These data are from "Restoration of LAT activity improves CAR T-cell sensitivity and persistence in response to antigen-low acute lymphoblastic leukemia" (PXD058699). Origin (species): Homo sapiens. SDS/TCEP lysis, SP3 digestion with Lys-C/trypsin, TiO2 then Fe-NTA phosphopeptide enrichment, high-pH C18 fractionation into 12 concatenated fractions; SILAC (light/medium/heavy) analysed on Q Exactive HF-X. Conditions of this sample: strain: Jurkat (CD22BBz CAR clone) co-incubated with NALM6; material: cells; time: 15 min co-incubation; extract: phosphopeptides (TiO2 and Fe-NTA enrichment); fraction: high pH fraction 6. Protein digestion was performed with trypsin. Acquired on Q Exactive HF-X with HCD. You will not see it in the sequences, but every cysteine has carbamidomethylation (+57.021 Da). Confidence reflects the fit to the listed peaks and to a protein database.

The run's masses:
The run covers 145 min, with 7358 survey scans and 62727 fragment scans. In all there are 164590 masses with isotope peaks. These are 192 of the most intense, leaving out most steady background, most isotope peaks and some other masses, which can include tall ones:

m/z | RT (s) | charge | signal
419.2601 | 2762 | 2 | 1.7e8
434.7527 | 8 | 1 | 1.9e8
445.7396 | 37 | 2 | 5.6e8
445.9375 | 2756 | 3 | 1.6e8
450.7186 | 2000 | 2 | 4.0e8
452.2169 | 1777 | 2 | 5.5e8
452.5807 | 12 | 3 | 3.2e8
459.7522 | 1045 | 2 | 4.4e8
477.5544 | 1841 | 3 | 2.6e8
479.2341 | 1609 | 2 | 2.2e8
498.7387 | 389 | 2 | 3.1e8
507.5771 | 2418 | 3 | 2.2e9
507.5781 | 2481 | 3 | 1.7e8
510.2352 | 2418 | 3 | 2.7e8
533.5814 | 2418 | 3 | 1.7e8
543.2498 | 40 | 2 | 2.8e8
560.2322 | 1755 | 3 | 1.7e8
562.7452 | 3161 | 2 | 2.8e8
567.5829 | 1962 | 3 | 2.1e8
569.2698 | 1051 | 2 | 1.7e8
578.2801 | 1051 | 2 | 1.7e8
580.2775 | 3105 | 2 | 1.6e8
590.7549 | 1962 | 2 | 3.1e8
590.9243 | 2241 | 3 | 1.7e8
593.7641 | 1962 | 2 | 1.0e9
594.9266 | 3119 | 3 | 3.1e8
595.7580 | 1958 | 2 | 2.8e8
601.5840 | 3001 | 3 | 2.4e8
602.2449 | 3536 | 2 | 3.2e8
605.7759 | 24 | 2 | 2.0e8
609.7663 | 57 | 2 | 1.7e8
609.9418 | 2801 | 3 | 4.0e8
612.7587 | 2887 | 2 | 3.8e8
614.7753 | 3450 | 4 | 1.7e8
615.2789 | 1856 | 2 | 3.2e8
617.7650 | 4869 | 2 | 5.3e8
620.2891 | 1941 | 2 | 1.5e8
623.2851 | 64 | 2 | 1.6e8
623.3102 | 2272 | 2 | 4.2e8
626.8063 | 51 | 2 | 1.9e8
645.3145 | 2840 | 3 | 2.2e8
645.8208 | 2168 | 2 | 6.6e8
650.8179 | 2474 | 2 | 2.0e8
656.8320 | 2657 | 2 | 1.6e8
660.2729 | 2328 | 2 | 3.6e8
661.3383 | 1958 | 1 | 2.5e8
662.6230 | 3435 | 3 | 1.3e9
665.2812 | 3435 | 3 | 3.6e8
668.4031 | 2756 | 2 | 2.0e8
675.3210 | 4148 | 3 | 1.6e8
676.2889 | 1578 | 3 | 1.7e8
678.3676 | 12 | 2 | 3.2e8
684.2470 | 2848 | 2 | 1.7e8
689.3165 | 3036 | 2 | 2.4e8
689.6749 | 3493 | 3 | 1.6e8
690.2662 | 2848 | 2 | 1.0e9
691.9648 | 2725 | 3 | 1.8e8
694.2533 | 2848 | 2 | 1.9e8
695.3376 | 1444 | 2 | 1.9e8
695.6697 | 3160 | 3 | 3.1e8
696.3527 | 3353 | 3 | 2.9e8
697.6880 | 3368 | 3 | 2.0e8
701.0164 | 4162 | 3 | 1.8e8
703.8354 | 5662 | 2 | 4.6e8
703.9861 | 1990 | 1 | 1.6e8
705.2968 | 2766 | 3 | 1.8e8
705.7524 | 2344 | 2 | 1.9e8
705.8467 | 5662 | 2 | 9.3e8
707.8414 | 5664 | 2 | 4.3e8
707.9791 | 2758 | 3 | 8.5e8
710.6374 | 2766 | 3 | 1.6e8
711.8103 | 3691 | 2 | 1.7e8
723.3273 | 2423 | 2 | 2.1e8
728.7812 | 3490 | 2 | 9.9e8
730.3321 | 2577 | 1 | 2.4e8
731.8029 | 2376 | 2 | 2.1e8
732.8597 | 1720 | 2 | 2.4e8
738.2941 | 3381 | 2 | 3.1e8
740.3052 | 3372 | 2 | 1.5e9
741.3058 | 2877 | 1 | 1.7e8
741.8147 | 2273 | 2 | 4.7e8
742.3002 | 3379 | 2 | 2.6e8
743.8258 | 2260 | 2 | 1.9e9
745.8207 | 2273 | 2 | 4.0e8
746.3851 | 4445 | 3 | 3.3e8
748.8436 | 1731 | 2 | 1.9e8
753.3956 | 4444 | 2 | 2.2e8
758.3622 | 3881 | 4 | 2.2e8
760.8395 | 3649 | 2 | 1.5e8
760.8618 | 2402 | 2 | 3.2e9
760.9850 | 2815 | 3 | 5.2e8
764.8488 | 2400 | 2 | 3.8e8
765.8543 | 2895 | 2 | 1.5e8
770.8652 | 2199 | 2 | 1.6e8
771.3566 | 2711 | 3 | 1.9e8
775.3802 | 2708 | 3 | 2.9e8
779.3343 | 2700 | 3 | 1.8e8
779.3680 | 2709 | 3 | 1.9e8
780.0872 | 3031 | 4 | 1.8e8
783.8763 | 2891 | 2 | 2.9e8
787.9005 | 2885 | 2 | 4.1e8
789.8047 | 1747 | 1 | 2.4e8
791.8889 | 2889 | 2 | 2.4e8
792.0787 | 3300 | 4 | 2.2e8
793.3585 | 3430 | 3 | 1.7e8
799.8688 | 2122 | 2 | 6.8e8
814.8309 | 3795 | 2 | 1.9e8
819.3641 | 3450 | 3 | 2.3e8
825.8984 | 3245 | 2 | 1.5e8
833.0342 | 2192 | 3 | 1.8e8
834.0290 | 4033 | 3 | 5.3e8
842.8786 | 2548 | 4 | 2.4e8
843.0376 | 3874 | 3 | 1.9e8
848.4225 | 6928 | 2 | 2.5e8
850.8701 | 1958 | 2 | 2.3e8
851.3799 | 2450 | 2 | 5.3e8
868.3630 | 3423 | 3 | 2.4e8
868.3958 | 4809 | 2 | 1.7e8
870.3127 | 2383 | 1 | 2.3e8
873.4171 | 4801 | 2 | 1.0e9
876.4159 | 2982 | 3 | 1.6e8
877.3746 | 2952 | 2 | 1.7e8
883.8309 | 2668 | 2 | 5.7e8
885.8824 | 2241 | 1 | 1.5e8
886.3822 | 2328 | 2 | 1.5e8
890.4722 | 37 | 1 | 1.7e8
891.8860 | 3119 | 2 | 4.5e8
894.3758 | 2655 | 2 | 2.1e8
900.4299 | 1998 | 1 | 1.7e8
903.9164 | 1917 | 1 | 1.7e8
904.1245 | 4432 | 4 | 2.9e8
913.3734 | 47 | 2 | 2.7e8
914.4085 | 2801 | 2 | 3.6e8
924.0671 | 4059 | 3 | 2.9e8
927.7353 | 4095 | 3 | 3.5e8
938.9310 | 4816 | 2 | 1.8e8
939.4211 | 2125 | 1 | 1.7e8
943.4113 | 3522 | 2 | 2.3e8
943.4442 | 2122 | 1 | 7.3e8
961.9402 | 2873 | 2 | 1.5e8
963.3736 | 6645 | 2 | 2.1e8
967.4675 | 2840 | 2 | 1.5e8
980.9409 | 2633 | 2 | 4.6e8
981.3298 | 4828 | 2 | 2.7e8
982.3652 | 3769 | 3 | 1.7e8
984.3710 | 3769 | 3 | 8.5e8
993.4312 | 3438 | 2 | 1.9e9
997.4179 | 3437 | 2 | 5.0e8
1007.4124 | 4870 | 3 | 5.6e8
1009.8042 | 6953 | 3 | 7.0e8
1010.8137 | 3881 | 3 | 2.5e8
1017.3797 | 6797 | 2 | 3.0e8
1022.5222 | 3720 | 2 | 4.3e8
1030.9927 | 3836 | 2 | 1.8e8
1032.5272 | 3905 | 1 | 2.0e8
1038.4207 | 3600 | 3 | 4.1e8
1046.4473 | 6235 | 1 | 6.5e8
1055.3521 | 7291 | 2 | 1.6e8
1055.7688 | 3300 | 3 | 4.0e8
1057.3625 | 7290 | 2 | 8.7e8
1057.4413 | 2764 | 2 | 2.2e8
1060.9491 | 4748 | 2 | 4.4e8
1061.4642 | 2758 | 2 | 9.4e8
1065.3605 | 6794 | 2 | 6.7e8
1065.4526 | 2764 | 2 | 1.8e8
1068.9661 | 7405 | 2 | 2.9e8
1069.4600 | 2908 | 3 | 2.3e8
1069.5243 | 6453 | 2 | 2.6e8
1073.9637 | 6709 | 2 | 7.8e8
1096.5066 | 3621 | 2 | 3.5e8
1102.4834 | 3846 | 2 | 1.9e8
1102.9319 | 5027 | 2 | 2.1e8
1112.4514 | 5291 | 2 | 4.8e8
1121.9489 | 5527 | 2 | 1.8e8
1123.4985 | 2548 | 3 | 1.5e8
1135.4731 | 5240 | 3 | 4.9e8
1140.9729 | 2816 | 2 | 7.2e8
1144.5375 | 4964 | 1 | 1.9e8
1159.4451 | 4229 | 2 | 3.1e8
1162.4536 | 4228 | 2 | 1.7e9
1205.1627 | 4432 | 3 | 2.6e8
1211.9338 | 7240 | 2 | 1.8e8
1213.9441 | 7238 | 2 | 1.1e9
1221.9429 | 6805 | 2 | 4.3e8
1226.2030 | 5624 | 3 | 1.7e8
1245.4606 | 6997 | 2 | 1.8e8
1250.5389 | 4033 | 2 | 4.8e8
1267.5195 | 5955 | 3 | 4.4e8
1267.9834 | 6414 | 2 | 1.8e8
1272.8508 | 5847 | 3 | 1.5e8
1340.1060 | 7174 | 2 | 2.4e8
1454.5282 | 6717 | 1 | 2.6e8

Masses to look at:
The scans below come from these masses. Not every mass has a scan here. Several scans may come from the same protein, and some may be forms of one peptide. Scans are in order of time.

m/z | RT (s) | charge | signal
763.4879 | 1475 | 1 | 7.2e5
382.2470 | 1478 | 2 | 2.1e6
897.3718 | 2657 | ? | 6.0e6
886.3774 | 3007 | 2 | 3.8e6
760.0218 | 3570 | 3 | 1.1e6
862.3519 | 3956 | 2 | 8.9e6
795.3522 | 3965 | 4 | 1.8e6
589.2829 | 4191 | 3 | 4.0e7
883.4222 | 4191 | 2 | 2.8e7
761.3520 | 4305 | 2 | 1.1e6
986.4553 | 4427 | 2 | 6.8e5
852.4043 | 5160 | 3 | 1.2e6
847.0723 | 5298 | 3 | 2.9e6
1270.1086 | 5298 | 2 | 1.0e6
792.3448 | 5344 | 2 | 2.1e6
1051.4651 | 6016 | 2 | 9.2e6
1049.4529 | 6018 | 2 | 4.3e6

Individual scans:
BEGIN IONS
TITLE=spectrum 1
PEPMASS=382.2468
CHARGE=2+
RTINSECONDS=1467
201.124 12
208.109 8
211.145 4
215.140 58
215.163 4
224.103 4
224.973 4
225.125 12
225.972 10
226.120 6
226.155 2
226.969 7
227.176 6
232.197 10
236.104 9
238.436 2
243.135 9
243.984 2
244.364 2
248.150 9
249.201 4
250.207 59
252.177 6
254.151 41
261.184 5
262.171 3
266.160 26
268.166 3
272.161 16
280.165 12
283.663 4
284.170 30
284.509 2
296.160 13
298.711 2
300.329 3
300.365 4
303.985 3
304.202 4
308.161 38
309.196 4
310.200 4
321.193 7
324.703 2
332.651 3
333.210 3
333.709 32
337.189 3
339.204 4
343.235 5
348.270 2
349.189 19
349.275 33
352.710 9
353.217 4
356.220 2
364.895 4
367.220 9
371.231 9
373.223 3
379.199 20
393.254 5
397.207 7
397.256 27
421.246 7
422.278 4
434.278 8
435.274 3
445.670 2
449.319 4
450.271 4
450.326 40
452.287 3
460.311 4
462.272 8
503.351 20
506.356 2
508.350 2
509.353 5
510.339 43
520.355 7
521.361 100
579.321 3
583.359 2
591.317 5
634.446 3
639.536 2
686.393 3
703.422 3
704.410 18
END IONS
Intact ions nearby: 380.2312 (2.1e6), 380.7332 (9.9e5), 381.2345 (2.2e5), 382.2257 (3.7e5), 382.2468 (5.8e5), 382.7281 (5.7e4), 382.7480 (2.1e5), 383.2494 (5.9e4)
Ion assignments:
m/z 250.207: y2 +VK[Label:2H(4)]
m/z 349.275: y3 +V
m/z 450.326: y4 +T
m/z 521.361: y5 +A
m/z 261.184: y5^2+
m/z 634.446: y6 +I
m/z 243.135: b2 +EI
m/z 232.197: y2-H2O
m/z 503.351: y5-H2O
m/z 252.177: y5-H2O^2+
m/z 225.125: b2-H2O
m/z 296.160: b3-H2O
m/z 397.207: b4-H2O
m/z 215.140: a2
m/z 254.151: int ATV-H2O
m/z 272.161: int ATV
m/z 371.231: int ATVV
Interpretation: EIATVVK[Label:2H(4)] - 99%

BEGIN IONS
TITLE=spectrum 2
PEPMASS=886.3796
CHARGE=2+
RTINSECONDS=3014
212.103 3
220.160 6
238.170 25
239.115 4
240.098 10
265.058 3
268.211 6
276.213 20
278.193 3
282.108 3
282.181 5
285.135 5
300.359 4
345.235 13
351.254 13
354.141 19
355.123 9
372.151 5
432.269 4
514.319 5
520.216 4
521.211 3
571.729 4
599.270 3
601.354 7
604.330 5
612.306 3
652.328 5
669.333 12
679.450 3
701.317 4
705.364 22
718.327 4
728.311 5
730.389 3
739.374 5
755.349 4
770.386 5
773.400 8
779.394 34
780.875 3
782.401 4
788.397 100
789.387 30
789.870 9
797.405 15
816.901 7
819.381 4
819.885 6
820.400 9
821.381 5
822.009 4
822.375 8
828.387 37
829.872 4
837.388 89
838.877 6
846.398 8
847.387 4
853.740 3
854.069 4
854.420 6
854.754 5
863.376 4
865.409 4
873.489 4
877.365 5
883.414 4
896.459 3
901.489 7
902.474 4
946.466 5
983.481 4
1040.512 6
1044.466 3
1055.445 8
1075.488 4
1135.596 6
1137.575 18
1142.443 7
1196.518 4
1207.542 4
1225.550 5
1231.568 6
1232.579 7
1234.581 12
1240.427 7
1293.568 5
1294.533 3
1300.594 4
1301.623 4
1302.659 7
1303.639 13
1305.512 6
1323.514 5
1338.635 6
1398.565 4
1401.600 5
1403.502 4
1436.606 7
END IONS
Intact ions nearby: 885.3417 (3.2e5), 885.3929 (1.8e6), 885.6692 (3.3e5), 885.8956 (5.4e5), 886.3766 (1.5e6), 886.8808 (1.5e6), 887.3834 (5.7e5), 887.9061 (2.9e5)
Ion assignments:
m/z 238.170: y2 +SK[Label:2H(4)]
m/z 351.254: y3 +L
m/z 514.319: y4 +Y
m/z 601.354: y5 +S
m/z 730.389: y6 +E
m/z 946.466: y8 +SE
m/z 276.213: b2 +R[Label:13C(6)]L
m/z 220.160: y2-H2O
m/z 1231.568: y11-H3PO4
m/z 1398.565: y12-H3PO4
m/z 345.235: b3-H3PO4
m/z 432.269: b4-H3PO4
m/z 599.270: b5-H3PO4
m/z 728.311: b6-H3PO4
m/z 1240.427: b10-H2O
m/z 1323.514: b11-H3PO4
m/z 1436.606: b12-H3PO4
m/z 837.388: precursor-H3PO4^2+
m/z 877.365: precursor-H2O^2+
m/z 1232.579: y11-H3PO4 iso1
Interpretation: R[Label:13C(6)]LS[Phospho]SS[Phospho]ESEESYLSK[Label:2H(4)] - 90%; or R[Label:13C(6)]LS[Phospho]S[Phospho]SESEESYLSK[Label:2H(4)] - 5%

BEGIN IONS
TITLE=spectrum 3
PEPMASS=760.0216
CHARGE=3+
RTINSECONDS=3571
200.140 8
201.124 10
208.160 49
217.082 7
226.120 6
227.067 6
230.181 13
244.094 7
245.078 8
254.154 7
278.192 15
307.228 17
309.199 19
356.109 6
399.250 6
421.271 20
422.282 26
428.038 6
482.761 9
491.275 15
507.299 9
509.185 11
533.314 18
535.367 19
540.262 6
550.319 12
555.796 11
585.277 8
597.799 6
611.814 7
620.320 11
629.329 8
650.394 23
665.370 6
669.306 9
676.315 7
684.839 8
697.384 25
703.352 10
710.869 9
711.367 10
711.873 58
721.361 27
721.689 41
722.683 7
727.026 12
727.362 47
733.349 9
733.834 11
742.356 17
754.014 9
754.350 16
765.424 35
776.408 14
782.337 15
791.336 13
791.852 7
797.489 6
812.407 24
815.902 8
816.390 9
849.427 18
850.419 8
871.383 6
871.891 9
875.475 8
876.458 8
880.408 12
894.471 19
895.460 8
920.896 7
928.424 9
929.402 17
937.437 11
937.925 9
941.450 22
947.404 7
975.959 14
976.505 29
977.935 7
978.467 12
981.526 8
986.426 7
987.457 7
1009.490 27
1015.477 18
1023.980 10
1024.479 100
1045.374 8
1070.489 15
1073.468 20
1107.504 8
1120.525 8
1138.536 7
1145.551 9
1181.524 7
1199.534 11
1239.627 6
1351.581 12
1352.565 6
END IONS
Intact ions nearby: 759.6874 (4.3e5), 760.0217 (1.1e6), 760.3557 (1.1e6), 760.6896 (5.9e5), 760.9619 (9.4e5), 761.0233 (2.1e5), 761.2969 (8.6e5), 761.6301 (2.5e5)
Ion assignments:
m/z 208.160: y2 +GK[Label:2H(4)]
m/z 307.228: y3 +V
m/z 421.271: y4 +N
m/z 550.319: y5 +E
m/z 697.384: y6 +F
m/z 812.407: y7 +D
m/z 941.450: y8 +E
m/z 1070.489: y9 +E
m/z 1199.534: y10 +E
m/z 1073.468: y17^2+
m/z 230.181: b2 +K[Label:2H(4)]P
m/z 797.489: b6
m/z 399.250: b6^2+
m/z 540.262: b8^2+ +S[Phospho]D
m/z 669.306: b10^2+ +EE
m/z 733.834: b11^2+ +E
m/z 791.336: b12^2+ +D
m/z 929.402: b14^2+ +FE
m/z 986.426: b15^2+ +N
m/z 1181.524: y10-H2O
m/z 975.959: y16-H3PO4^2+
m/z 1024.479: y17-H3PO4^2+
m/z 981.526: b8-H3PO4
m/z 491.275: b8-H3PO4^2+
m/z 555.796: b9-H3PO4^2+
m/z 1239.627: b10-H3PO4
m/z 620.320: b10-H3PO4^2+
m/z 684.839: b11-H3PO4^2+
m/z 742.356: b12-H3PO4^2+
m/z 782.337: b12-H2O^2+
m/z 880.408: b14-H3PO4^2+
m/z 920.896: b14-NH3^2+
m/z 937.437: b15-H3PO4^2+
m/z 1015.477: b17-H3PO4^2+
m/z 727.362: precursor-H3PO4^3+
m/z 754.014: precursor-H2O^3+
m/z 754.350: precursor-NH3^3+
m/z 217.082: int DE-CO
m/z 227.067: int DE-H2O
m/z 244.094: int EN
m/z 245.078: int DE
m/z 665.370: int PYR[Label:13C(6)]IE
Interpretation: K[Label:2H(4)]PYR[Label:13C(6)]IES[Phospho]DEEEDFENVGK[Label:2H(4)] - 99%

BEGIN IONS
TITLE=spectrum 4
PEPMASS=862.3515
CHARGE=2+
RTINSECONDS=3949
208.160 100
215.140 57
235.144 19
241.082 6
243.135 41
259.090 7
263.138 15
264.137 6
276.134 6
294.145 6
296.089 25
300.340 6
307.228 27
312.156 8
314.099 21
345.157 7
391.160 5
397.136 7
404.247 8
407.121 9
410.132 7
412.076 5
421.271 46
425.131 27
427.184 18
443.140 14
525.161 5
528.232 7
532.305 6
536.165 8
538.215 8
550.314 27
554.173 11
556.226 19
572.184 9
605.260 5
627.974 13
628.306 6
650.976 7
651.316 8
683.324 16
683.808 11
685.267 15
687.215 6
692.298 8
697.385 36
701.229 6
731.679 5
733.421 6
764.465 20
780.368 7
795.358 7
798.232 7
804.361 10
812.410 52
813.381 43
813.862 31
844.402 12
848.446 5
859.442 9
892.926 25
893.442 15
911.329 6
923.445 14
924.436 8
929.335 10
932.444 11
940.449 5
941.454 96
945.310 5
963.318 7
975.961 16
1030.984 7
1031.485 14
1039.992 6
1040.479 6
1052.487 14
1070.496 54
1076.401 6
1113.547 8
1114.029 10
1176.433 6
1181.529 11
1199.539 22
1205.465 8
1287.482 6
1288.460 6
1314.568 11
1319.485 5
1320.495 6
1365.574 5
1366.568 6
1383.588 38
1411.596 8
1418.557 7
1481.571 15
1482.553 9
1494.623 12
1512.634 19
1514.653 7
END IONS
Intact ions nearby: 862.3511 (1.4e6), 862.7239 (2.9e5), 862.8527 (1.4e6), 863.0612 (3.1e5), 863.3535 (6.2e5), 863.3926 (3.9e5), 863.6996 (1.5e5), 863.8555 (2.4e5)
Compared with scan 3, this peptide measures about 554.35 Da lighter. Recurring here: that scan's y3, y4, y5, y6, y7, y8, y9 and y10. Shifted by that mass: scan 3's b6 to 243.135 (b2 here).
Ion assignments:
m/z 208.160: y2 +GK[Label:2H(4)]
m/z 307.228: y3 +V
m/z 421.271: y4 +N
m/z 550.314: y5 +E
m/z 697.385: y6 +F
m/z 812.410: y7 +D
m/z 941.454: y8 +E
m/z 1070.496: y9 +E
m/z 1199.539: y10 +E
m/z 1314.568: y11 +D
m/z 1481.571: y12 +S[Phospho]
m/z 243.135: b2 +IE
m/z 410.132: b3 +S[Phospho]
m/z 525.161: b4 +D
m/z 404.247: y4-NH3
m/z 532.305: y5-H2O
m/z 923.445: y8-H2O
m/z 1052.487: y9-H2O
m/z 1181.529: y10-H2O
m/z 1383.588: y12-H3PO4
m/z 692.298: y12-H3PO4^2+
m/z 1512.634: y13-H3PO4
m/z 312.156: b3-H3PO4
m/z 427.184: b4-H3PO4
m/z 556.226: b5-H3PO4
m/z 685.267: b6-H3PO4
m/z 929.335: b8-H3PO4
m/z 1076.401: b9-H3PO4
m/z 1319.485: b11-H3PO4
m/z 1418.557: b12-H3PO4
m/z 215.140: a2
m/z 391.160: int FEN
m/z 412.076: int ES[Phospho]D
m/z 1320.495: b11-H3PO4 iso1
Interpretation: IES[Phospho]DEEEDFENVGK[Label:2H(4)] - 99%

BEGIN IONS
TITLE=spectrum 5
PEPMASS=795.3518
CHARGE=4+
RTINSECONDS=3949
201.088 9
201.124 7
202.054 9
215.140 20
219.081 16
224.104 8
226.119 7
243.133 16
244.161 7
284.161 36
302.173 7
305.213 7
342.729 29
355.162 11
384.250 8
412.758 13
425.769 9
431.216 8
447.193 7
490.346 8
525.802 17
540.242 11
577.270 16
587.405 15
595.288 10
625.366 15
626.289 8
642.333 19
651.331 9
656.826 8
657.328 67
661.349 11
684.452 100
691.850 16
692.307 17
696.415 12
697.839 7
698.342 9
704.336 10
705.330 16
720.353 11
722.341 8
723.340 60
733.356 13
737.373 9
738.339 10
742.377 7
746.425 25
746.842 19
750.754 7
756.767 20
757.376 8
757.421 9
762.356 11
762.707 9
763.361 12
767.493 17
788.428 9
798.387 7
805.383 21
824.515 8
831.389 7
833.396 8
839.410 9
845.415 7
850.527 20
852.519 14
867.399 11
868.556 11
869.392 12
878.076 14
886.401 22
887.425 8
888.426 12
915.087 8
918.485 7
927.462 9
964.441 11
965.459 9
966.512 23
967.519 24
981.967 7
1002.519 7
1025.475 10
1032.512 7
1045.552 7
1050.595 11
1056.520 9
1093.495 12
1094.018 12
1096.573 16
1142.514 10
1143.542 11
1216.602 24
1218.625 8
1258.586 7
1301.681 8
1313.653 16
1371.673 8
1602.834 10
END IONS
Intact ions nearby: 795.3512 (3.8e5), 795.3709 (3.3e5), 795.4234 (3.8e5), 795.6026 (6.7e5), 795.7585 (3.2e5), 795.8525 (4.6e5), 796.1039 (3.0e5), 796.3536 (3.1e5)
Ion assignments:
m/z 577.270: y4
m/z 692.307: y5 +D
m/z 805.383: y6 +I
m/z 1032.512: y8 +NI
m/z 1216.602: y10 +PS
m/z 1313.653: y11 +P
m/z 657.328: y11^2+
m/z 302.173: b3 +STL
m/z 431.216: b4 +E
m/z 284.161: b3-H2O
m/z 1002.519: b10-H3PO4
Interpretation: STLESEK[Label:2H(4)]PGS[Phospho]PEAAETS[Phospho]PPSNIIDHCEK[Label:2H(4)] - 80%; or STLES[Phospho]EK[Label:2H(4)]PGSPEAAETS[Phospho]PPSNIIDHCEK[Label:2H(4)] - 5%

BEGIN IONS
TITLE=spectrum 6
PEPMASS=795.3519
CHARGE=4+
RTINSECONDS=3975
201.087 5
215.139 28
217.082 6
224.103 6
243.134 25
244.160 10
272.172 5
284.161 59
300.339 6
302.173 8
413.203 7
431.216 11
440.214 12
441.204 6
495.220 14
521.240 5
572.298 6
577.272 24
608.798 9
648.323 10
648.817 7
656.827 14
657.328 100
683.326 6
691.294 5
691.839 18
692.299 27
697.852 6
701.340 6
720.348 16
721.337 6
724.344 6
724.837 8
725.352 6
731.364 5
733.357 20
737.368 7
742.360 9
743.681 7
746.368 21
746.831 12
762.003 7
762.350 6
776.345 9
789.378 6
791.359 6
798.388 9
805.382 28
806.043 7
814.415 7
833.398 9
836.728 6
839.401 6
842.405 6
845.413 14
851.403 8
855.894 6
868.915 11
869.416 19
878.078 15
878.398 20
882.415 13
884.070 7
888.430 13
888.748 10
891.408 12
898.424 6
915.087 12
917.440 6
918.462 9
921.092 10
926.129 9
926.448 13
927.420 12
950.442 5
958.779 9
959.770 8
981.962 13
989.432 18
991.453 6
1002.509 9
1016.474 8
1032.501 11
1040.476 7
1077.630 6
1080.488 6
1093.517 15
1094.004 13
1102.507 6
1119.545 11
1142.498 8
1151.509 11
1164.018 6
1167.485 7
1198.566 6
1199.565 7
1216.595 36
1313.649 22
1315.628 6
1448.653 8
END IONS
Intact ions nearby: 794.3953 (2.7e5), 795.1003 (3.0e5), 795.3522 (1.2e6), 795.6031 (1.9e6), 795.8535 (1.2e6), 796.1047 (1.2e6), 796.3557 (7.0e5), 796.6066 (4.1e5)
Ion assignments:
m/z 440.214: y3 +CEK[Label:2H(4)]
m/z 577.272: y4 +H
m/z 692.299: y5 +D
m/z 805.382: y6 +I
m/z 918.462: y7 +I
m/z 1032.501: y8 +N
m/z 1119.545: y9 +S
m/z 1216.595: y10 +P
m/z 608.798: y10^2+
m/z 1313.649: y11 +P
m/z 657.328: y11^2+
m/z 791.359: y13^2+ +TS[Phospho]
m/z 302.173: b3 +STL
m/z 431.216: b4 +E
m/z 1102.507: y9-NH3
m/z 1199.565: y10-NH3
m/z 648.323: y11-H2O^2+
m/z 648.817: y11-NH3^2+
m/z 691.839: y12-H3PO4^2+
m/z 742.360: y13-H3PO4^2+
m/z 842.405: y15-H3PO4^2+
m/z 1151.509: y21-H3PO4^2+
m/z 284.161: b3-H2O
m/z 413.203: b4-H2O
m/z 1002.509: b10-H3PO4
Interpretation: STLESEK[Label:2H(4)]PGS[Phospho]PEAAETS[Phospho]PPSNIIDHCEK[Label:2H(4)] - 95%

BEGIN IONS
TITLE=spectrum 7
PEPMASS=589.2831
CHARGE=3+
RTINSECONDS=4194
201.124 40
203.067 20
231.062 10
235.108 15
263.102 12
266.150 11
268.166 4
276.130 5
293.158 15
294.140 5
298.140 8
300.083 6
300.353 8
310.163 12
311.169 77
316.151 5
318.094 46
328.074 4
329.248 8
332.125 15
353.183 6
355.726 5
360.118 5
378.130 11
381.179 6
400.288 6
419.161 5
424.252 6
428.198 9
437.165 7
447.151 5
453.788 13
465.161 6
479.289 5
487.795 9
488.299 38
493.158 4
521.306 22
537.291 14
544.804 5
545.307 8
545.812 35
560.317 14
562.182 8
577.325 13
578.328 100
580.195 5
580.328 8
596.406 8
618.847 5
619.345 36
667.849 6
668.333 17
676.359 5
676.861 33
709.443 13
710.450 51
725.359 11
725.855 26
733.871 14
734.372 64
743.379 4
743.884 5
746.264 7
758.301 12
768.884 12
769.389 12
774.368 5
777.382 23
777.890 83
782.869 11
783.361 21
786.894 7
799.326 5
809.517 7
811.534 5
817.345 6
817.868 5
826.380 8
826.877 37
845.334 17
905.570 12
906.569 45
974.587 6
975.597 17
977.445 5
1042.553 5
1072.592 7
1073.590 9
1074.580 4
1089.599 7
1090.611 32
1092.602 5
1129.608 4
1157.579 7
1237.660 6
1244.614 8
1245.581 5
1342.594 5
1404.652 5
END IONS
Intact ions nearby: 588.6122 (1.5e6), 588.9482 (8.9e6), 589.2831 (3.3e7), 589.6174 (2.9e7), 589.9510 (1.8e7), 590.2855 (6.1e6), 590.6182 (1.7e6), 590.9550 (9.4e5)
Ion assignments:
m/z 311.169: y2 +CK[Label:2H(4)]
m/z 424.252: y3 +L
m/z 521.306: y4 +P
m/z 578.328: y5 +G
m/z 710.450: y6 +K[Label:2H(4)]
m/z 355.726: y6^2+
m/z 809.517: y7 +V
m/z 906.569: y8 +P
m/z 453.788: y8^2+
m/z 537.291: y9^2+ +S[Phospho]
m/z 668.333: y11^2+ +FD
m/z 725.855: y12^2+ +D
m/z 783.361: y13^2+ +D
m/z 826.877: y14^2+ +S
m/z 201.124: b2 +LS
m/z 316.151: b3 +D
m/z 1342.594: b12
m/z 293.158: y2-H2O
m/z 294.140: y2-NH3
m/z 975.597: y9-H3PO4
m/z 488.299: y9-H3PO4^2+
m/z 1090.611: y10-H3PO4
m/z 545.812: y10-H3PO4^2+
m/z 619.345: y11-H3PO4^2+
m/z 676.861: y12-H3PO4^2+
m/z 734.372: y13-H3PO4^2+
m/z 777.890: y14-H3PO4^2+
m/z 817.868: y14-H2O^2+
m/z 298.140: b3-H2O
m/z 1244.614: b12-H3PO4
m/z 203.067: int SD
m/z 231.062: int DD
m/z 235.108: int DF-CO
m/z 263.102: int DF
m/z 268.166: int GPL
m/z 300.083: int SDD-H2O
m/z 318.094: int SDD
m/z 329.248: int PVK[Label:2H(4)]
m/z 378.130: int DDF
m/z 400.288: int K[Label:2H(4)]GPL
m/z 428.198: int GPLC
m/z 465.161: int SDDF
m/z 493.158: int DDFD
m/z 596.406: int PVK[Label:2H(4)]GPL
Interpretation: LSDDFDS[Phospho]PVK[Label:2H(4)]GPLCK[Label:2H(4)] - 99%

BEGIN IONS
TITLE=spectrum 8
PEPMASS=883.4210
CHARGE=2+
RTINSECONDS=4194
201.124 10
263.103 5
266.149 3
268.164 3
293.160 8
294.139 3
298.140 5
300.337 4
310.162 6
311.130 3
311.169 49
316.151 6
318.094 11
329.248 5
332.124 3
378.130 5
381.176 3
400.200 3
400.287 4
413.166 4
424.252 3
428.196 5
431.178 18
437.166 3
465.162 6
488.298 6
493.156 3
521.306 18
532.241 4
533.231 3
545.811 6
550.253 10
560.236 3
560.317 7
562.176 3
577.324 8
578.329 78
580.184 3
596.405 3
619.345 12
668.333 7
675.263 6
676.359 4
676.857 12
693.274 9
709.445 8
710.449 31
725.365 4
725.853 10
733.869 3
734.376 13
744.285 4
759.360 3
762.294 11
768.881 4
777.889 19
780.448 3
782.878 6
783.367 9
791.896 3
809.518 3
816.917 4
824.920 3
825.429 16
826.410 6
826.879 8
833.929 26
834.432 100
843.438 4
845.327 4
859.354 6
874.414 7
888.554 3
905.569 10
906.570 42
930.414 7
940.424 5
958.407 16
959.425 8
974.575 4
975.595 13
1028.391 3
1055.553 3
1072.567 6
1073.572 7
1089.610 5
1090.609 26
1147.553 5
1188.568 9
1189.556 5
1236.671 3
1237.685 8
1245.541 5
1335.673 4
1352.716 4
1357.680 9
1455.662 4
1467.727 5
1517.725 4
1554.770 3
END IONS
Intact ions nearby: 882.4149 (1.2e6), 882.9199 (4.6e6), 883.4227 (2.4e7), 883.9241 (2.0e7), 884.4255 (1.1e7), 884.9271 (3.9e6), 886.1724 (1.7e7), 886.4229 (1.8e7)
Same neutral mass as scan 7, at another charge and at about the same time. Recurring here: scan 7's y5, y6, y7, y8, y11^2+, y12^2+, y13^2+ and y14^2+.
Ion assignments:
m/z 311.169: y2 +CK[Label:2H(4)]
m/z 424.252: y3 +L
m/z 521.306: y4 +P
m/z 578.329: y5 +G
m/z 710.449: y6 +K[Label:2H(4)]
m/z 809.518: y7 +V
m/z 906.570: y8 +P
m/z 1073.572: y9 +S[Phospho]
m/z 1335.673: y11 +FD
m/z 668.333: y11^2+
m/z 725.853: y12^2+ +D
m/z 783.367: y13^2+ +D
m/z 826.879: y14^2+ +S
m/z 201.124: b2 +LS
m/z 316.151: b3 +D
m/z 431.178: b4 +D
m/z 693.274: b6 +FD
m/z 1245.541: b11
m/z 1455.662: b13 +PL
m/z 293.160: y2-H2O
m/z 294.139: y2-NH3
m/z 975.595: y9-H3PO4
m/z 1055.553: y9-H2O
m/z 488.298: y9-H3PO4^2+
m/z 1090.609: y10-H3PO4
m/z 545.811: y10-H3PO4^2+
m/z 1237.685: y11-H3PO4
m/z 619.345: y11-H3PO4^2+
m/z 1352.716: y12-H3PO4
m/z 676.857: y12-H3PO4^2+
m/z 734.376: y13-H3PO4^2+
m/z 1554.770: y14-H3PO4
m/z 777.889: y14-H3PO4^2+
m/z 298.140: b3-H2O
m/z 413.166: b4-H2O
m/z 560.236: b5-H2O
m/z 675.263: b6-H2O
m/z 762.294: b7-H3PO4
m/z 859.354: b8-H3PO4
m/z 1147.553: b11-H3PO4
m/z 1517.725: b14-H3PO4
m/z 759.360: b14-H3PO4^2+
m/z 834.432: precursor-H3PO4^2+
m/z 874.414: precursor-H2O^2+
m/z 263.103: int DF
m/z 268.164: int GPL
m/z 318.094: int SDD
m/z 329.248: int PVK[Label:2H(4)]
m/z 378.130: int DDF
m/z 400.287: int K[Label:2H(4)]GPL
m/z 428.196: int GPLC
m/z 465.162: int SDDF
m/z 493.156: int DDFD
m/z 596.405: int PVK[Label:2H(4)]GPL
Interpretation: LSDDFDS[Phospho]PVK[Label:2H(4)]GPLCK[Label:2H(4)] - 99%

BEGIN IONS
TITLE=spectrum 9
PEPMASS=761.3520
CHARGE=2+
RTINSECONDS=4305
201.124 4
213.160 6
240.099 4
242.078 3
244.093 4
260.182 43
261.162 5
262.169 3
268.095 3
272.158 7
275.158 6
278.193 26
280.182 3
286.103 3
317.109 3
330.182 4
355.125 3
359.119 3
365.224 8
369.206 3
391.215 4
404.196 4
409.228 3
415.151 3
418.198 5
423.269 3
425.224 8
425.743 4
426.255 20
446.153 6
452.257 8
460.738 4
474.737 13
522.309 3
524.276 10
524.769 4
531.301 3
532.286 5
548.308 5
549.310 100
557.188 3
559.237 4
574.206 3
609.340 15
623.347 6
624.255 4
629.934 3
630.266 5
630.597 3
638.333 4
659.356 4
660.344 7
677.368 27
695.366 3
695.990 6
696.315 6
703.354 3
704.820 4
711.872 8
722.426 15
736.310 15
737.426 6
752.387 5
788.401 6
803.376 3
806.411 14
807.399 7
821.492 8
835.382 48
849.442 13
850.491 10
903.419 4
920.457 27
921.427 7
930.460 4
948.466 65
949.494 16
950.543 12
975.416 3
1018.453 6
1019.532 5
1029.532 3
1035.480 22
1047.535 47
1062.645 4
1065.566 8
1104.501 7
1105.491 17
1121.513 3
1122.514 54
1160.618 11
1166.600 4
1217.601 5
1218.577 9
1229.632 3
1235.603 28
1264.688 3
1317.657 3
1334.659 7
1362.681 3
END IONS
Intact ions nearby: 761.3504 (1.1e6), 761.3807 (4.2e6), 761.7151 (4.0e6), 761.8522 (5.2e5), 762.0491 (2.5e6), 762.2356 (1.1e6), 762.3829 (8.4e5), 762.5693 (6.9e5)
Ion assignments:
m/z 280.182: y2 +EK[Label:2H(4)]
m/z 409.228: y3 +E
m/z 522.309: y4 +L
m/z 609.340: y5 +S
m/z 722.426: y6 +L
m/z 821.492: y7 +V
m/z 950.543: y8 +E
m/z 1065.566: y9 +D
m/z 1166.600: y10 +T
m/z 262.169: y2-H2O
m/z 391.215: y3-H2O
m/z 1047.535: y9-H2O
m/z 524.276: y9-H2O^2+
m/z 524.769: y9-NH3^2+
Interpretation: T[Phospho]SSTDEVLSLEEK[Label:2H(4)] - 50%; or TS[Phospho]STDEVLSLEEK[Label:2H(4)] - 25%; or TSS[Phospho]TDEVLSLEEK[Label:2H(4)] - 10%

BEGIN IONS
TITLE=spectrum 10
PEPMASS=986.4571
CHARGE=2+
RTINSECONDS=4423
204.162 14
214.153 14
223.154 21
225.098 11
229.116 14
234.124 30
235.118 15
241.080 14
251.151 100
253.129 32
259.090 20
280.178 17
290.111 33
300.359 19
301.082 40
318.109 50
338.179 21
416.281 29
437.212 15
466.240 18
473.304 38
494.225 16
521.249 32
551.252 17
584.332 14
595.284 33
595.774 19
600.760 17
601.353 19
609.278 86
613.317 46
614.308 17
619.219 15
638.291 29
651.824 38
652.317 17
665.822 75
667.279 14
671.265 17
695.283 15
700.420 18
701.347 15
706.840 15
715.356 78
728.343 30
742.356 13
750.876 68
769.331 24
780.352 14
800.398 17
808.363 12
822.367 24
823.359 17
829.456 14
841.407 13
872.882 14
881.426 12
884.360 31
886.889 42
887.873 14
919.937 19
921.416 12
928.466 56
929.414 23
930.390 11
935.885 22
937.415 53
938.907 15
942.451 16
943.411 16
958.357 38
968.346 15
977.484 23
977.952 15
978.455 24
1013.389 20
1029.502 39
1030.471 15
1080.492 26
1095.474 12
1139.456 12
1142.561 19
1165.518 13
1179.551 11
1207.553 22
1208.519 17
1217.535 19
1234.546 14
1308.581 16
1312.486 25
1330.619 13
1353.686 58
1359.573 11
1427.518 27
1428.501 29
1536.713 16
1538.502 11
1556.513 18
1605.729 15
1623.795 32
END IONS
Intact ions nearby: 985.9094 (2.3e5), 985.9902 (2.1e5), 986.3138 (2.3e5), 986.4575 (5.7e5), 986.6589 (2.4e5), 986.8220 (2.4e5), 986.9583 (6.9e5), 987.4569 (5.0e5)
Ion assignments:
m/z 280.178: y2 +EK[Label:2H(4)]
m/z 466.240: y4 +GE
m/z 613.317: y5 +F
m/z 728.343: y6 +D
m/z 1029.502: y9 +STL
m/z 1353.686: y12 +PNL
m/z 251.151: b2 +LH
m/z 338.179: b3 +S
m/z 619.219: b5 +S[Phospho]N
m/z 943.411: b8 +PNL
m/z 1359.573: b12
m/z 1623.795: y15-H3PO4
m/z 921.416: y16-NH3^2+
m/z 521.249: b5-H3PO4
m/z 1013.389: b9-NH3
m/z 223.154: a2
m/z 977.952: precursor-NH3^2+
m/z 978.455: precursor-NH3^2+ iso1
Interpretation: LHSS[Phospho]NPNLSTLDFGEEK[Label:2H(4)] - 80%; or LHS[Phospho]SNPNLSTLDFGEEK[Label:2H(4)] - 15%

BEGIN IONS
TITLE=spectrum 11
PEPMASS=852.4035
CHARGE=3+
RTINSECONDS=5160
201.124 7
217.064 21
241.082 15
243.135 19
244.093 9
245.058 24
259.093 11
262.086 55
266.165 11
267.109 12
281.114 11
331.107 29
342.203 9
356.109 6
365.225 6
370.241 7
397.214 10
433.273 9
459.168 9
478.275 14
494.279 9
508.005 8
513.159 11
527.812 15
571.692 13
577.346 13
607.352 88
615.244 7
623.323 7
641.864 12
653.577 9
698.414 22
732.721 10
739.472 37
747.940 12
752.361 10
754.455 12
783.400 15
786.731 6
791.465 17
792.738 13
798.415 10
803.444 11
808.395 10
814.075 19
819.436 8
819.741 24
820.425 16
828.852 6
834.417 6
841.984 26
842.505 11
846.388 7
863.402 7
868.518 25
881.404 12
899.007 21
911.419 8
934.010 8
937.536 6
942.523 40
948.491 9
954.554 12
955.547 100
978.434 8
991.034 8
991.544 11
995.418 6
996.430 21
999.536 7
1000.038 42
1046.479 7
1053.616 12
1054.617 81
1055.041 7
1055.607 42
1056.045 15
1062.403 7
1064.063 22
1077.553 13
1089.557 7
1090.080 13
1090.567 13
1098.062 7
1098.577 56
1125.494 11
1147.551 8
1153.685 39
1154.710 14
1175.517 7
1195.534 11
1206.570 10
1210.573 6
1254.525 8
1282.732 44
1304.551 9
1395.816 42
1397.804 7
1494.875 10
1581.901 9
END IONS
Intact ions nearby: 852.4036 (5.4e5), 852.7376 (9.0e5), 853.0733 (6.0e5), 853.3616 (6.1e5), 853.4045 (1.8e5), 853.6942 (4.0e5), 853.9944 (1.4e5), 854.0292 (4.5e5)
Ion assignments:
m/z 397.214: y3 +SER[Label:13C(6)]
m/z 607.352: y5 +PL
m/z 739.472: y6 +K[Label:2H(4)]
m/z 370.241: y6^2+
m/z 868.518: y7 +E
m/z 955.547: y8 +S
m/z 478.275: y8^2+
m/z 1054.617: y9 +V
m/z 527.812: y9^2+
m/z 1153.685: y10 +V
m/z 577.346: y10^2+
m/z 1282.732: y11 +E
m/z 641.864: y11^2+
m/z 1395.816: y12 +L
m/z 698.414: y12^2+
m/z 1494.875: y13 +V
m/z 747.940: y13^2+
m/z 1581.901: y14 +S
m/z 791.465: y14^2+
m/z 841.984: y15^2+ +T
m/z 899.007: y16^2+ +N
m/z 942.523: y17^2+ +S
m/z 1000.038: y18^2+ +D
m/z 1064.063: y19^2+ +Q
m/z 1147.551: y20^2+ +S[Phospho]
m/z 262.086: b2 +M[Oxidation]N
m/z 937.536: y8-H2O
m/z 934.010: y17-NH3^2+
m/z 991.034: y18-H2O^2+
m/z 1098.577: y20-H3PO4^2+
m/z 245.058: b2-NH3
m/z 331.107: b3-H3PO4
m/z 459.168: b4-H3PO4
m/z 1062.403: b10-H3PO4
m/z 1175.517: b11-H3PO4
m/z 1304.551: b12-H3PO4
m/z 819.741: precursor-H3PO4^3+
m/z 846.388: precursor-H2O^3+
m/z 201.124: int LS
m/z 243.135: int LE
m/z 244.093: int QD
m/z 342.203: int VLE
m/z 991.544: y18-H2O^2+ iso1
Interpretation: M[Oxidation]NS[Phospho]QDSNTSVLEVVSEK[Label:2H(4)]PLSER[Label:13C(6)] - 99%

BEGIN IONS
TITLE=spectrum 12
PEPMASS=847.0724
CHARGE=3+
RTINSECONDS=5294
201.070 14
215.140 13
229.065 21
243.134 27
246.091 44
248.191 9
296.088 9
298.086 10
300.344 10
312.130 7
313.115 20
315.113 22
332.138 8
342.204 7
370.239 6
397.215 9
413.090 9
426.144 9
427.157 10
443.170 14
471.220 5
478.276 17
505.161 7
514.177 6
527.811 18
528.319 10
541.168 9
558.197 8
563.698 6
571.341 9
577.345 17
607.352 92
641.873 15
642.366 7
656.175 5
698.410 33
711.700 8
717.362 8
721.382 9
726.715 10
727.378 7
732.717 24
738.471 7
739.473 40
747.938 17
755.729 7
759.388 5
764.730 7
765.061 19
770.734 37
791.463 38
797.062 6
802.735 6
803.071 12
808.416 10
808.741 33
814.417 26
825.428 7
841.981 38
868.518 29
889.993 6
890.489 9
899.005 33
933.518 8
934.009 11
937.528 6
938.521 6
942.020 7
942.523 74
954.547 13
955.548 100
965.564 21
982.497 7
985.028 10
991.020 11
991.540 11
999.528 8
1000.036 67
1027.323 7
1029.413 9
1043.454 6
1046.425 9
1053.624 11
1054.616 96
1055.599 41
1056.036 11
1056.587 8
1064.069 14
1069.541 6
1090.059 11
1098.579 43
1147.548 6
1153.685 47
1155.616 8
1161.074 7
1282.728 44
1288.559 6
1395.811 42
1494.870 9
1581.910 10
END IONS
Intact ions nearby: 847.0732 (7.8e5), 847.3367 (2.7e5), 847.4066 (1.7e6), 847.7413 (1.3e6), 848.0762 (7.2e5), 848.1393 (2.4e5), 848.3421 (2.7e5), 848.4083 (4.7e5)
Against scan 11, this peptide measures about 15.99 Da lighter. The peaks in common include that scan's y13^2+, y14, y14^2+, y15^2+, y16^2+, y17^2+, y18^2+ and y19^2+. Shifted by that mass: that scan's b2 to 246.091.
Ion assignments:
m/z 397.215: y3 +SER[Label:13C(6)]
m/z 607.352: y5 +PL
m/z 739.473: y6 +K[Label:2H(4)]
m/z 370.239: y6^2+
m/z 868.518: y7 +E
m/z 955.548: y8 +S
m/z 478.276: y8^2+
m/z 1054.616: y9 +V
m/z 527.811: y9^2+
m/z 1153.685: y10 +V
m/z 577.345: y10^2+
m/z 1282.728: y11 +E
m/z 641.873: y11^2+
m/z 1395.811: y12 +L
m/z 698.410: y12^2+
m/z 1494.870: y13 +V
m/z 747.938: y13^2+
m/z 1581.910: y14 +S
m/z 791.463: y14^2+
m/z 841.981: y15^2+ +T
m/z 899.005: y16^2+ +N
m/z 942.523: y17^2+ +S
m/z 1000.036: y18^2+ +D
m/z 1064.069: y19^2+ +Q
m/z 246.091: b2 +MN
m/z 413.090: b3 +S[Phospho]
m/z 656.175: b5 +QD
m/z 937.528: y8-H2O
m/z 938.521: y8-NH3
m/z 889.993: y16-H2O^2+
m/z 890.489: y16-NH3^2+
m/z 933.518: y17-H2O^2+
m/z 934.009: y17-NH3^2+
m/z 1098.579: y20-H3PO4^2+
m/z 229.065: b2-NH3
m/z 315.113: b3-H3PO4
m/z 443.170: b4-H3PO4
m/z 558.197: b5-H3PO4
m/z 1027.323: b9-H2O
m/z 1046.425: b10-H3PO4
m/z 1288.559: b12-H3PO4
m/z 814.417: precursor-H3PO4^3+
m/z 215.140: int LE-CO
m/z 243.134: int LE
m/z 342.204: int VLE
Interpretation: MNS[Phospho]QDSNTSVLEVVSEK[Label:2H(4)]PLSER[Label:13C(6)] - 99%

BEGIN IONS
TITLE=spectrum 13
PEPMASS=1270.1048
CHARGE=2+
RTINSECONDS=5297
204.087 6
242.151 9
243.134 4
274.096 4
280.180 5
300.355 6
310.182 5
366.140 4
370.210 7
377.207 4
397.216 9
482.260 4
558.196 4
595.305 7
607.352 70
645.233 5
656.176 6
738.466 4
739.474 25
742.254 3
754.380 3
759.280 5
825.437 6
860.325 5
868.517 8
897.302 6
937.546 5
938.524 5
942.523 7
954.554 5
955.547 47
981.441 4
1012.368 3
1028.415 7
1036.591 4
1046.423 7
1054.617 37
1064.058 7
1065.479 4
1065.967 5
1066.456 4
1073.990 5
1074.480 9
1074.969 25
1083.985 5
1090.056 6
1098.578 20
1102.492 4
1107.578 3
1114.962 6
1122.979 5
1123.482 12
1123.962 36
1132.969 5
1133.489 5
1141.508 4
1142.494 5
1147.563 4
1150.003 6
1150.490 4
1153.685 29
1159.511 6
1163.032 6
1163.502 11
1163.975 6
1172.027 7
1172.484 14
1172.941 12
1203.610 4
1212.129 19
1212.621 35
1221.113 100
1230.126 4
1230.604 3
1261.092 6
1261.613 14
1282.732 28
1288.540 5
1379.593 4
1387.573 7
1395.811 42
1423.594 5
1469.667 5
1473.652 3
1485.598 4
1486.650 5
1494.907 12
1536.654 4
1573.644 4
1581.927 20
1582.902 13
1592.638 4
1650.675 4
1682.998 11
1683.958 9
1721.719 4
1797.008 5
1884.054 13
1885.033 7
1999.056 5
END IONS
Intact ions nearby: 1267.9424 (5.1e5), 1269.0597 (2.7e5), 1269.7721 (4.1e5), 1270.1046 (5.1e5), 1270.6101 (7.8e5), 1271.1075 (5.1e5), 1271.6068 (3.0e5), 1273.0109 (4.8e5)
The same neutral mass as scan 12, at another charge and at about the same time. Recurring here: that scan's y8, y9, y10, y11, y12, y14, y17^2+ and y19^2+.
Ion assignments:
m/z 310.182: y2 +ER[Label:13C(6)]
m/z 397.216: y3 +S
m/z 607.352: y5 +PL
m/z 739.474: y6 +K[Label:2H(4)]
m/z 868.517: y7 +E
m/z 955.547: y8 +S
m/z 1054.617: y9 +V
m/z 1153.685: y10 +V
m/z 1282.732: y11 +E
m/z 1395.811: y12 +L
m/z 1581.927: y14 +SV
m/z 1797.008: y16 +NT
m/z 1884.054: y17 +S
m/z 942.523: y17^2+
m/z 1999.056: y18 +D
m/z 1064.058: y19^2+ +Q
m/z 1147.563: y20^2+ +S[Phospho]
m/z 656.176: b5
m/z 1485.598: b13
m/z 937.546: y8-H2O
m/z 938.524: y8-NH3
m/z 1098.578: y20-H3PO4^2+
m/z 558.196: b5-H3PO4
m/z 645.233: b6-H3PO4
m/z 759.280: b7-H3PO4
m/z 860.325: b8-H3PO4
m/z 1046.423: b10-H3PO4
m/z 1159.511: b11-H3PO4
m/z 1288.540: b12-H3PO4
m/z 1221.113: precursor-H3PO4^2+
m/z 1261.092: precursor-H2O^2+
m/z 243.134: int LE
Interpretation: MNS[Phospho]QDSNTSVLEVVSEK[Label:2H(4)]PLSER[Label:13C(6)] - 99%

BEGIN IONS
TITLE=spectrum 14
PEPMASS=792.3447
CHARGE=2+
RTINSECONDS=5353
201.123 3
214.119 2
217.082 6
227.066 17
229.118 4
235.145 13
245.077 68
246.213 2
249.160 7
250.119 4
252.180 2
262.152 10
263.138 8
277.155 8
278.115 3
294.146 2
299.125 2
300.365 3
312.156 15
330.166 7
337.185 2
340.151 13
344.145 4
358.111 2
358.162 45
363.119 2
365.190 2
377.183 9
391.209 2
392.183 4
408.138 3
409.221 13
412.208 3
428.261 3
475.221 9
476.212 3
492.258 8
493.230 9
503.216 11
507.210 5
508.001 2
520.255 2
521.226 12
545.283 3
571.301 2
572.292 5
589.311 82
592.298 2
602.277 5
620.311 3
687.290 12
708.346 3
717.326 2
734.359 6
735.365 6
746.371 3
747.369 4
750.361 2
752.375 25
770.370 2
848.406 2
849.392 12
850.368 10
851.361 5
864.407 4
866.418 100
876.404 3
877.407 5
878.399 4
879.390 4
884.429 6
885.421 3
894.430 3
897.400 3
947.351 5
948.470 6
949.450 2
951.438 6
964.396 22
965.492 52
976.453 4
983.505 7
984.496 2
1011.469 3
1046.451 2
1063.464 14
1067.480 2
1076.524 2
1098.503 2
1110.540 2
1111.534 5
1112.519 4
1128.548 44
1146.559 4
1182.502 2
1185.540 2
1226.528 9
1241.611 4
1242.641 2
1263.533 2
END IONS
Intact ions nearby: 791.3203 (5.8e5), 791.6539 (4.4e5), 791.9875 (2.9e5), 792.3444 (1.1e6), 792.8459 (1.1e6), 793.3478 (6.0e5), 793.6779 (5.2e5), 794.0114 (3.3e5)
Ion assignments:
m/z 262.152: y2 +SR
m/z 409.221: y3 +F
m/z 687.290: y5 +PT[Phospho]
m/z 964.396: y7 +NY
m/z 1063.464: y8 +V
m/z 1226.528: y9 +Y
m/z 245.077: b2 +ED
m/z 358.162: b3 +I
m/z 521.226: b4 +Y
m/z 897.400: b7 +VNY
m/z 391.209: y3-H2O
m/z 492.258: y4-H3PO4
m/z 589.311: y5-H3PO4
m/z 752.375: y6-H3PO4
m/z 866.418: y7-H3PO4
m/z 965.492: y8-H3PO4
m/z 1128.548: y9-H3PO4
m/z 227.066: b2-H2O
m/z 340.151: b3-H2O
m/z 503.216: b4-H2O
m/z 879.390: b7-H2O
m/z 217.082: a2
m/z 330.166: a3
m/z 493.230: a4
m/z 201.123: int DI-CO
m/z 214.119: int VN
m/z 229.118: int DI
m/z 235.145: int YV-CO
m/z 249.160: int IY-CO
m/z 250.119: int NY-CO
m/z 263.138: int YV
m/z 277.155: int IY
m/z 278.115: int NY
m/z 377.183: int YVN
m/z 392.183: int DIY
Interpretation: EDIYVNYPT[Phospho]FSR - 98%

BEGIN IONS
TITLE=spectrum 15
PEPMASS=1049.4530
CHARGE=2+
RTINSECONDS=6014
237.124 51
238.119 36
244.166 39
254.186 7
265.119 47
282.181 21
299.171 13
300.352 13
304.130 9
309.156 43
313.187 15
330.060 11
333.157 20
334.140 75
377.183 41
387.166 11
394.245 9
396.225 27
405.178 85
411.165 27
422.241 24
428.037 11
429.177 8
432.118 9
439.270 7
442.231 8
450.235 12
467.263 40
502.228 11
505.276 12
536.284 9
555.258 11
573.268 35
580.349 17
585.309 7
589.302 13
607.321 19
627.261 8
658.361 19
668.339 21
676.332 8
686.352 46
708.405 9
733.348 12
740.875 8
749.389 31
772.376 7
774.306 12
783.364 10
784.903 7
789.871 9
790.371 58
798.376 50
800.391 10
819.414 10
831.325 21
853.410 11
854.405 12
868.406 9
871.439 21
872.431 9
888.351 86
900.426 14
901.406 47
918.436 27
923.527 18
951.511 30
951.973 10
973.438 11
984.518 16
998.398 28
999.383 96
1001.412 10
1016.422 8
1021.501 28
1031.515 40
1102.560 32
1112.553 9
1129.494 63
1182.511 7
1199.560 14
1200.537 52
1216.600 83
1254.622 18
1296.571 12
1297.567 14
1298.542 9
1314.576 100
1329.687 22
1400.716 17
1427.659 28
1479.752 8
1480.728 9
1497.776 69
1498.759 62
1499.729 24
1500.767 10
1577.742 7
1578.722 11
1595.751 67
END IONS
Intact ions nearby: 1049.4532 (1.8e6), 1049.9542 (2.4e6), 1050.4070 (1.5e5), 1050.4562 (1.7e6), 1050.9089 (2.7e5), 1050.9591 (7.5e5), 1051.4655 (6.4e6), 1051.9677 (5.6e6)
Ion assignments:
m/z 244.166: y2 +PK
m/z 411.165: y3 +S[Phospho]
m/z 774.306: y6 +SFE
m/z 831.325: y7 +G
m/z 888.351: y8 +G
m/z 1129.494: y10 +IQ
m/z 1200.537: y11 +A
m/z 1314.576: y12 +N
m/z 1427.659: y13 +I
m/z 1595.751: y15 +PA
m/z 798.376: y15^2+
m/z 265.119: b2 +TY
m/z 432.118: b3 +S[Phospho]
m/z 313.187: y3-H3PO4
m/z 442.231: y4-H3PO4
m/z 589.302: y5-H3PO4
m/z 676.332: y6-H3PO4
m/z 733.348: y7-H3PO4
m/z 790.371: y8-H3PO4
m/z 918.436: y9-H3PO4
m/z 998.398: y9-H2O
m/z 999.383: y9-NH3
m/z 1031.515: y10-H3PO4
m/z 1102.560: y11-H3PO4
m/z 1182.511: y11-H2O
m/z 1216.600: y12-H3PO4
m/z 1296.571: y12-H2O
m/z 1329.687: y13-H3PO4
m/z 1400.716: y14-H3PO4
m/z 1497.776: y15-H3PO4
m/z 1577.742: y15-H2O
m/z 1578.722: y15-NH3
m/z 749.389: y15-H3PO4^2+
m/z 789.871: y15-NH3^2+
m/z 784.903: y16-H3PO4^2+
m/z 868.406: y17-H3PO4^2+
m/z 334.140: b3-H3PO4
m/z 405.178: b4-H3PO4
m/z 502.228: b5-H3PO4
m/z 573.268: b6-H3PO4
m/z 686.352: b7-H3PO4
m/z 800.391: b8-H3PO4
m/z 871.439: b9-H3PO4
m/z 984.518: b10-H3PO4
m/z 237.124: a2
m/z 282.181: int PAI
m/z 299.171: int AIN
m/z 396.225: int PAIN
m/z 467.263: int PAINA
m/z 580.349: int PAINAI
m/z 1297.567: y12-H2O iso1
Interpretation: TYS[Phospho]APAINAIQGGSFES[Phospho]PK - 95%

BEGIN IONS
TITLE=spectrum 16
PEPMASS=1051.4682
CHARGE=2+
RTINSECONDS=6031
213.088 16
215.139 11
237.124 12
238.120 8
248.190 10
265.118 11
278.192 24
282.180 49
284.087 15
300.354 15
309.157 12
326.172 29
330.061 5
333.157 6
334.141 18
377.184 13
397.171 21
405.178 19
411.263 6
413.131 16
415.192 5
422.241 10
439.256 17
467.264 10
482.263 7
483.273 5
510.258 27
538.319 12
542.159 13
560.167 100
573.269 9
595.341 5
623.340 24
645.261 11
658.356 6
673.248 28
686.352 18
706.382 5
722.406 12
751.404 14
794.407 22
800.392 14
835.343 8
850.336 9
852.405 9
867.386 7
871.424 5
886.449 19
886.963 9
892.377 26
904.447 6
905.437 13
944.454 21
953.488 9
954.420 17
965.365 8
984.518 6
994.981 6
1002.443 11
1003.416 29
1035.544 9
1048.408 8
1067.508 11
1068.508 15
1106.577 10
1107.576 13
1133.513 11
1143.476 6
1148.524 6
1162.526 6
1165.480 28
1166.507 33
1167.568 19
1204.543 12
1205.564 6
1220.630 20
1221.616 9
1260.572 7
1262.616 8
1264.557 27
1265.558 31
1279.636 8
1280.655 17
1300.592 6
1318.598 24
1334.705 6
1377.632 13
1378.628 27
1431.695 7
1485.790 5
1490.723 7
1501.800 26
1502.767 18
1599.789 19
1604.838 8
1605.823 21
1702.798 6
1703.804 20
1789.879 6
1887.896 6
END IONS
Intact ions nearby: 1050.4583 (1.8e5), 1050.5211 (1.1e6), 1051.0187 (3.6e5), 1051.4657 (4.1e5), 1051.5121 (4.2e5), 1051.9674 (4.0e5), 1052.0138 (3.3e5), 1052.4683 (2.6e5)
Compared with scan 15, the neutral mass is about 4.03 Da heavier. Recurring here: that scan's b2. Shifted by that mass: scan 15's y2 to 248.190, y3 to 415.192, y7 to 835.343, y8 to 892.377, y10 to 1133.513.
Ion assignments:
m/z 248.190: y2 +PK[Label:2H(4)]
m/z 415.192: y3 +S[Phospho]
m/z 835.343: y7
m/z 892.377: y8 +G
m/z 1133.513: y10 +IQ
m/z 1204.543: y11 +A
m/z 1318.598: y12 +N
m/z 1431.695: y13 +I
m/z 1599.789: y15 +PA
m/z 800.392: y15^2+
m/z 265.118: b2 +TY
m/z 397.171: y3-H2O
m/z 794.407: y8-H3PO4
m/z 1003.416: y9-NH3
m/z 1035.544: y10-H3PO4
m/z 1106.577: y11-H3PO4
m/z 1220.630: y12-H3PO4
m/z 1300.592: y12-H2O
m/z 1501.800: y15-H3PO4
m/z 751.404: y15-H3PO4^2+
m/z 334.141: b3-H3PO4
m/z 405.178: b4-H3PO4
m/z 573.269: b6-H3PO4
m/z 686.352: b7-H3PO4
m/z 871.424: b9-H3PO4
m/z 984.518: b10-H3PO4
m/z 237.124: a2
m/z 282.180: int PAI
m/z 467.264: int PAINA
m/z 1107.576: y11-H3PO4 iso1
Interpretation: TYS[Phospho]APAINAIQGGSFES[Phospho]PK[Label:2H(4)] - 80%; or T[Phospho]YSAPAINAIQGGSFES[Phospho]PK[Label:2H(4)] - 15%

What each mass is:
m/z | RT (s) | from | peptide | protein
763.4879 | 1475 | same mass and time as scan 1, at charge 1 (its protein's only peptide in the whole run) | EIATVVK[Label:2H(4)] | GOT2 (rests on one peptide)
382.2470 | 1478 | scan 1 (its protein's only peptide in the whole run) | EIATVVK[Label:2H(4)] | GOT2 (rests on one peptide)
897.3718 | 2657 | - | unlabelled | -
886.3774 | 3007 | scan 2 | R[Label:13C(6)]LS[Phospho]SS[Phospho]ESEESYLSK[Label:2H(4)] (site uncertain) | RSF1
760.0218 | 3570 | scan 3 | K[Label:2H(4)]PYR[Label:13C(6)]IES[Phospho]DEEEDFENVGK[Label:2H(4)] | RSF1
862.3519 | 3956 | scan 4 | IES[Phospho]DEEEDFENVGK[Label:2H(4)] | RSF1
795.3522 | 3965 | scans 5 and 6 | STLESEK[Label:2H(4)]PGS[Phospho]PEAAETS[Phospho]PPSNIIDHCEK[Label:2H(4)] | RSF1
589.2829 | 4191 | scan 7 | LSDDFDS[Phospho]PVK[Label:2H(4)]GPLCK[Label:2H(4)] | RSF1
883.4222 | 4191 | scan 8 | LSDDFDS[Phospho]PVK[Label:2H(4)]GPLCK[Label:2H(4)] | RSF1
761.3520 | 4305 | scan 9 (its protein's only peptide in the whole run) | T[Phospho]SSTDEVLSLEEK[Label:2H(4)] (site uncertain) | TCF3 (rests on one peptide)
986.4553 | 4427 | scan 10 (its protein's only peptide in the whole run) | LHSS[Phospho]NPNLSTLDFGEEK[Label:2H(4)] (site uncertain) | OSBPL3 (rests on one peptide)
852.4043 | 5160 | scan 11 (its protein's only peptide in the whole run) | M[Oxidation]NS[Phospho]QDSNTSVLEVVSEK[Label:2H(4)]PLSER[Label:13C(6)] | MCM8 (rests on one peptide)
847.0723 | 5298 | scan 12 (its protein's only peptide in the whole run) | MNS[Phospho]QDSNTSVLEVVSEK[Label:2H(4)]PLSER[Label:13C(6)] | MCM8 (rests on one peptide)
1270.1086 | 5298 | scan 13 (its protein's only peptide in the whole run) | MNS[Phospho]QDSNTSVLEVVSEK[Label:2H(4)]PLSER[Label:13C(6)] | MCM8 (rests on one peptide)
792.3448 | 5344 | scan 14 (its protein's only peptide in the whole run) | EDIYVNYPT[Phospho]FSR | CD226 (rests on one peptide)
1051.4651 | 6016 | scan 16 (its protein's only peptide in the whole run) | TYS[Phospho]APAINAIQGGSFES[Phospho]PK[Label:2H(4)] (site uncertain) | OSBPL3 (rests on one peptide)
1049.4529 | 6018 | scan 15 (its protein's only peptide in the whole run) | TYS[Phospho]APAINAIQGGSFES[Phospho]PK | OSBPL3 (rests on one peptide)

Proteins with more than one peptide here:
- Scans 2, 3, 4, 5, 6, 7 and 8: 5 peptides of Remodeling and spacing factor 1 (RSF1, Q96T23). These scans cover residues 391-405, 613-640, 1243-1256 and 1339-1356 of its 1441 residues.
- Scans 10, 15 and 16: 2 peptides of Oxysterol-binding protein-related protein 3 (OSBPL3, Q9H4L5). These scans cover residues 249-267 and 301-317 of its 887 residues.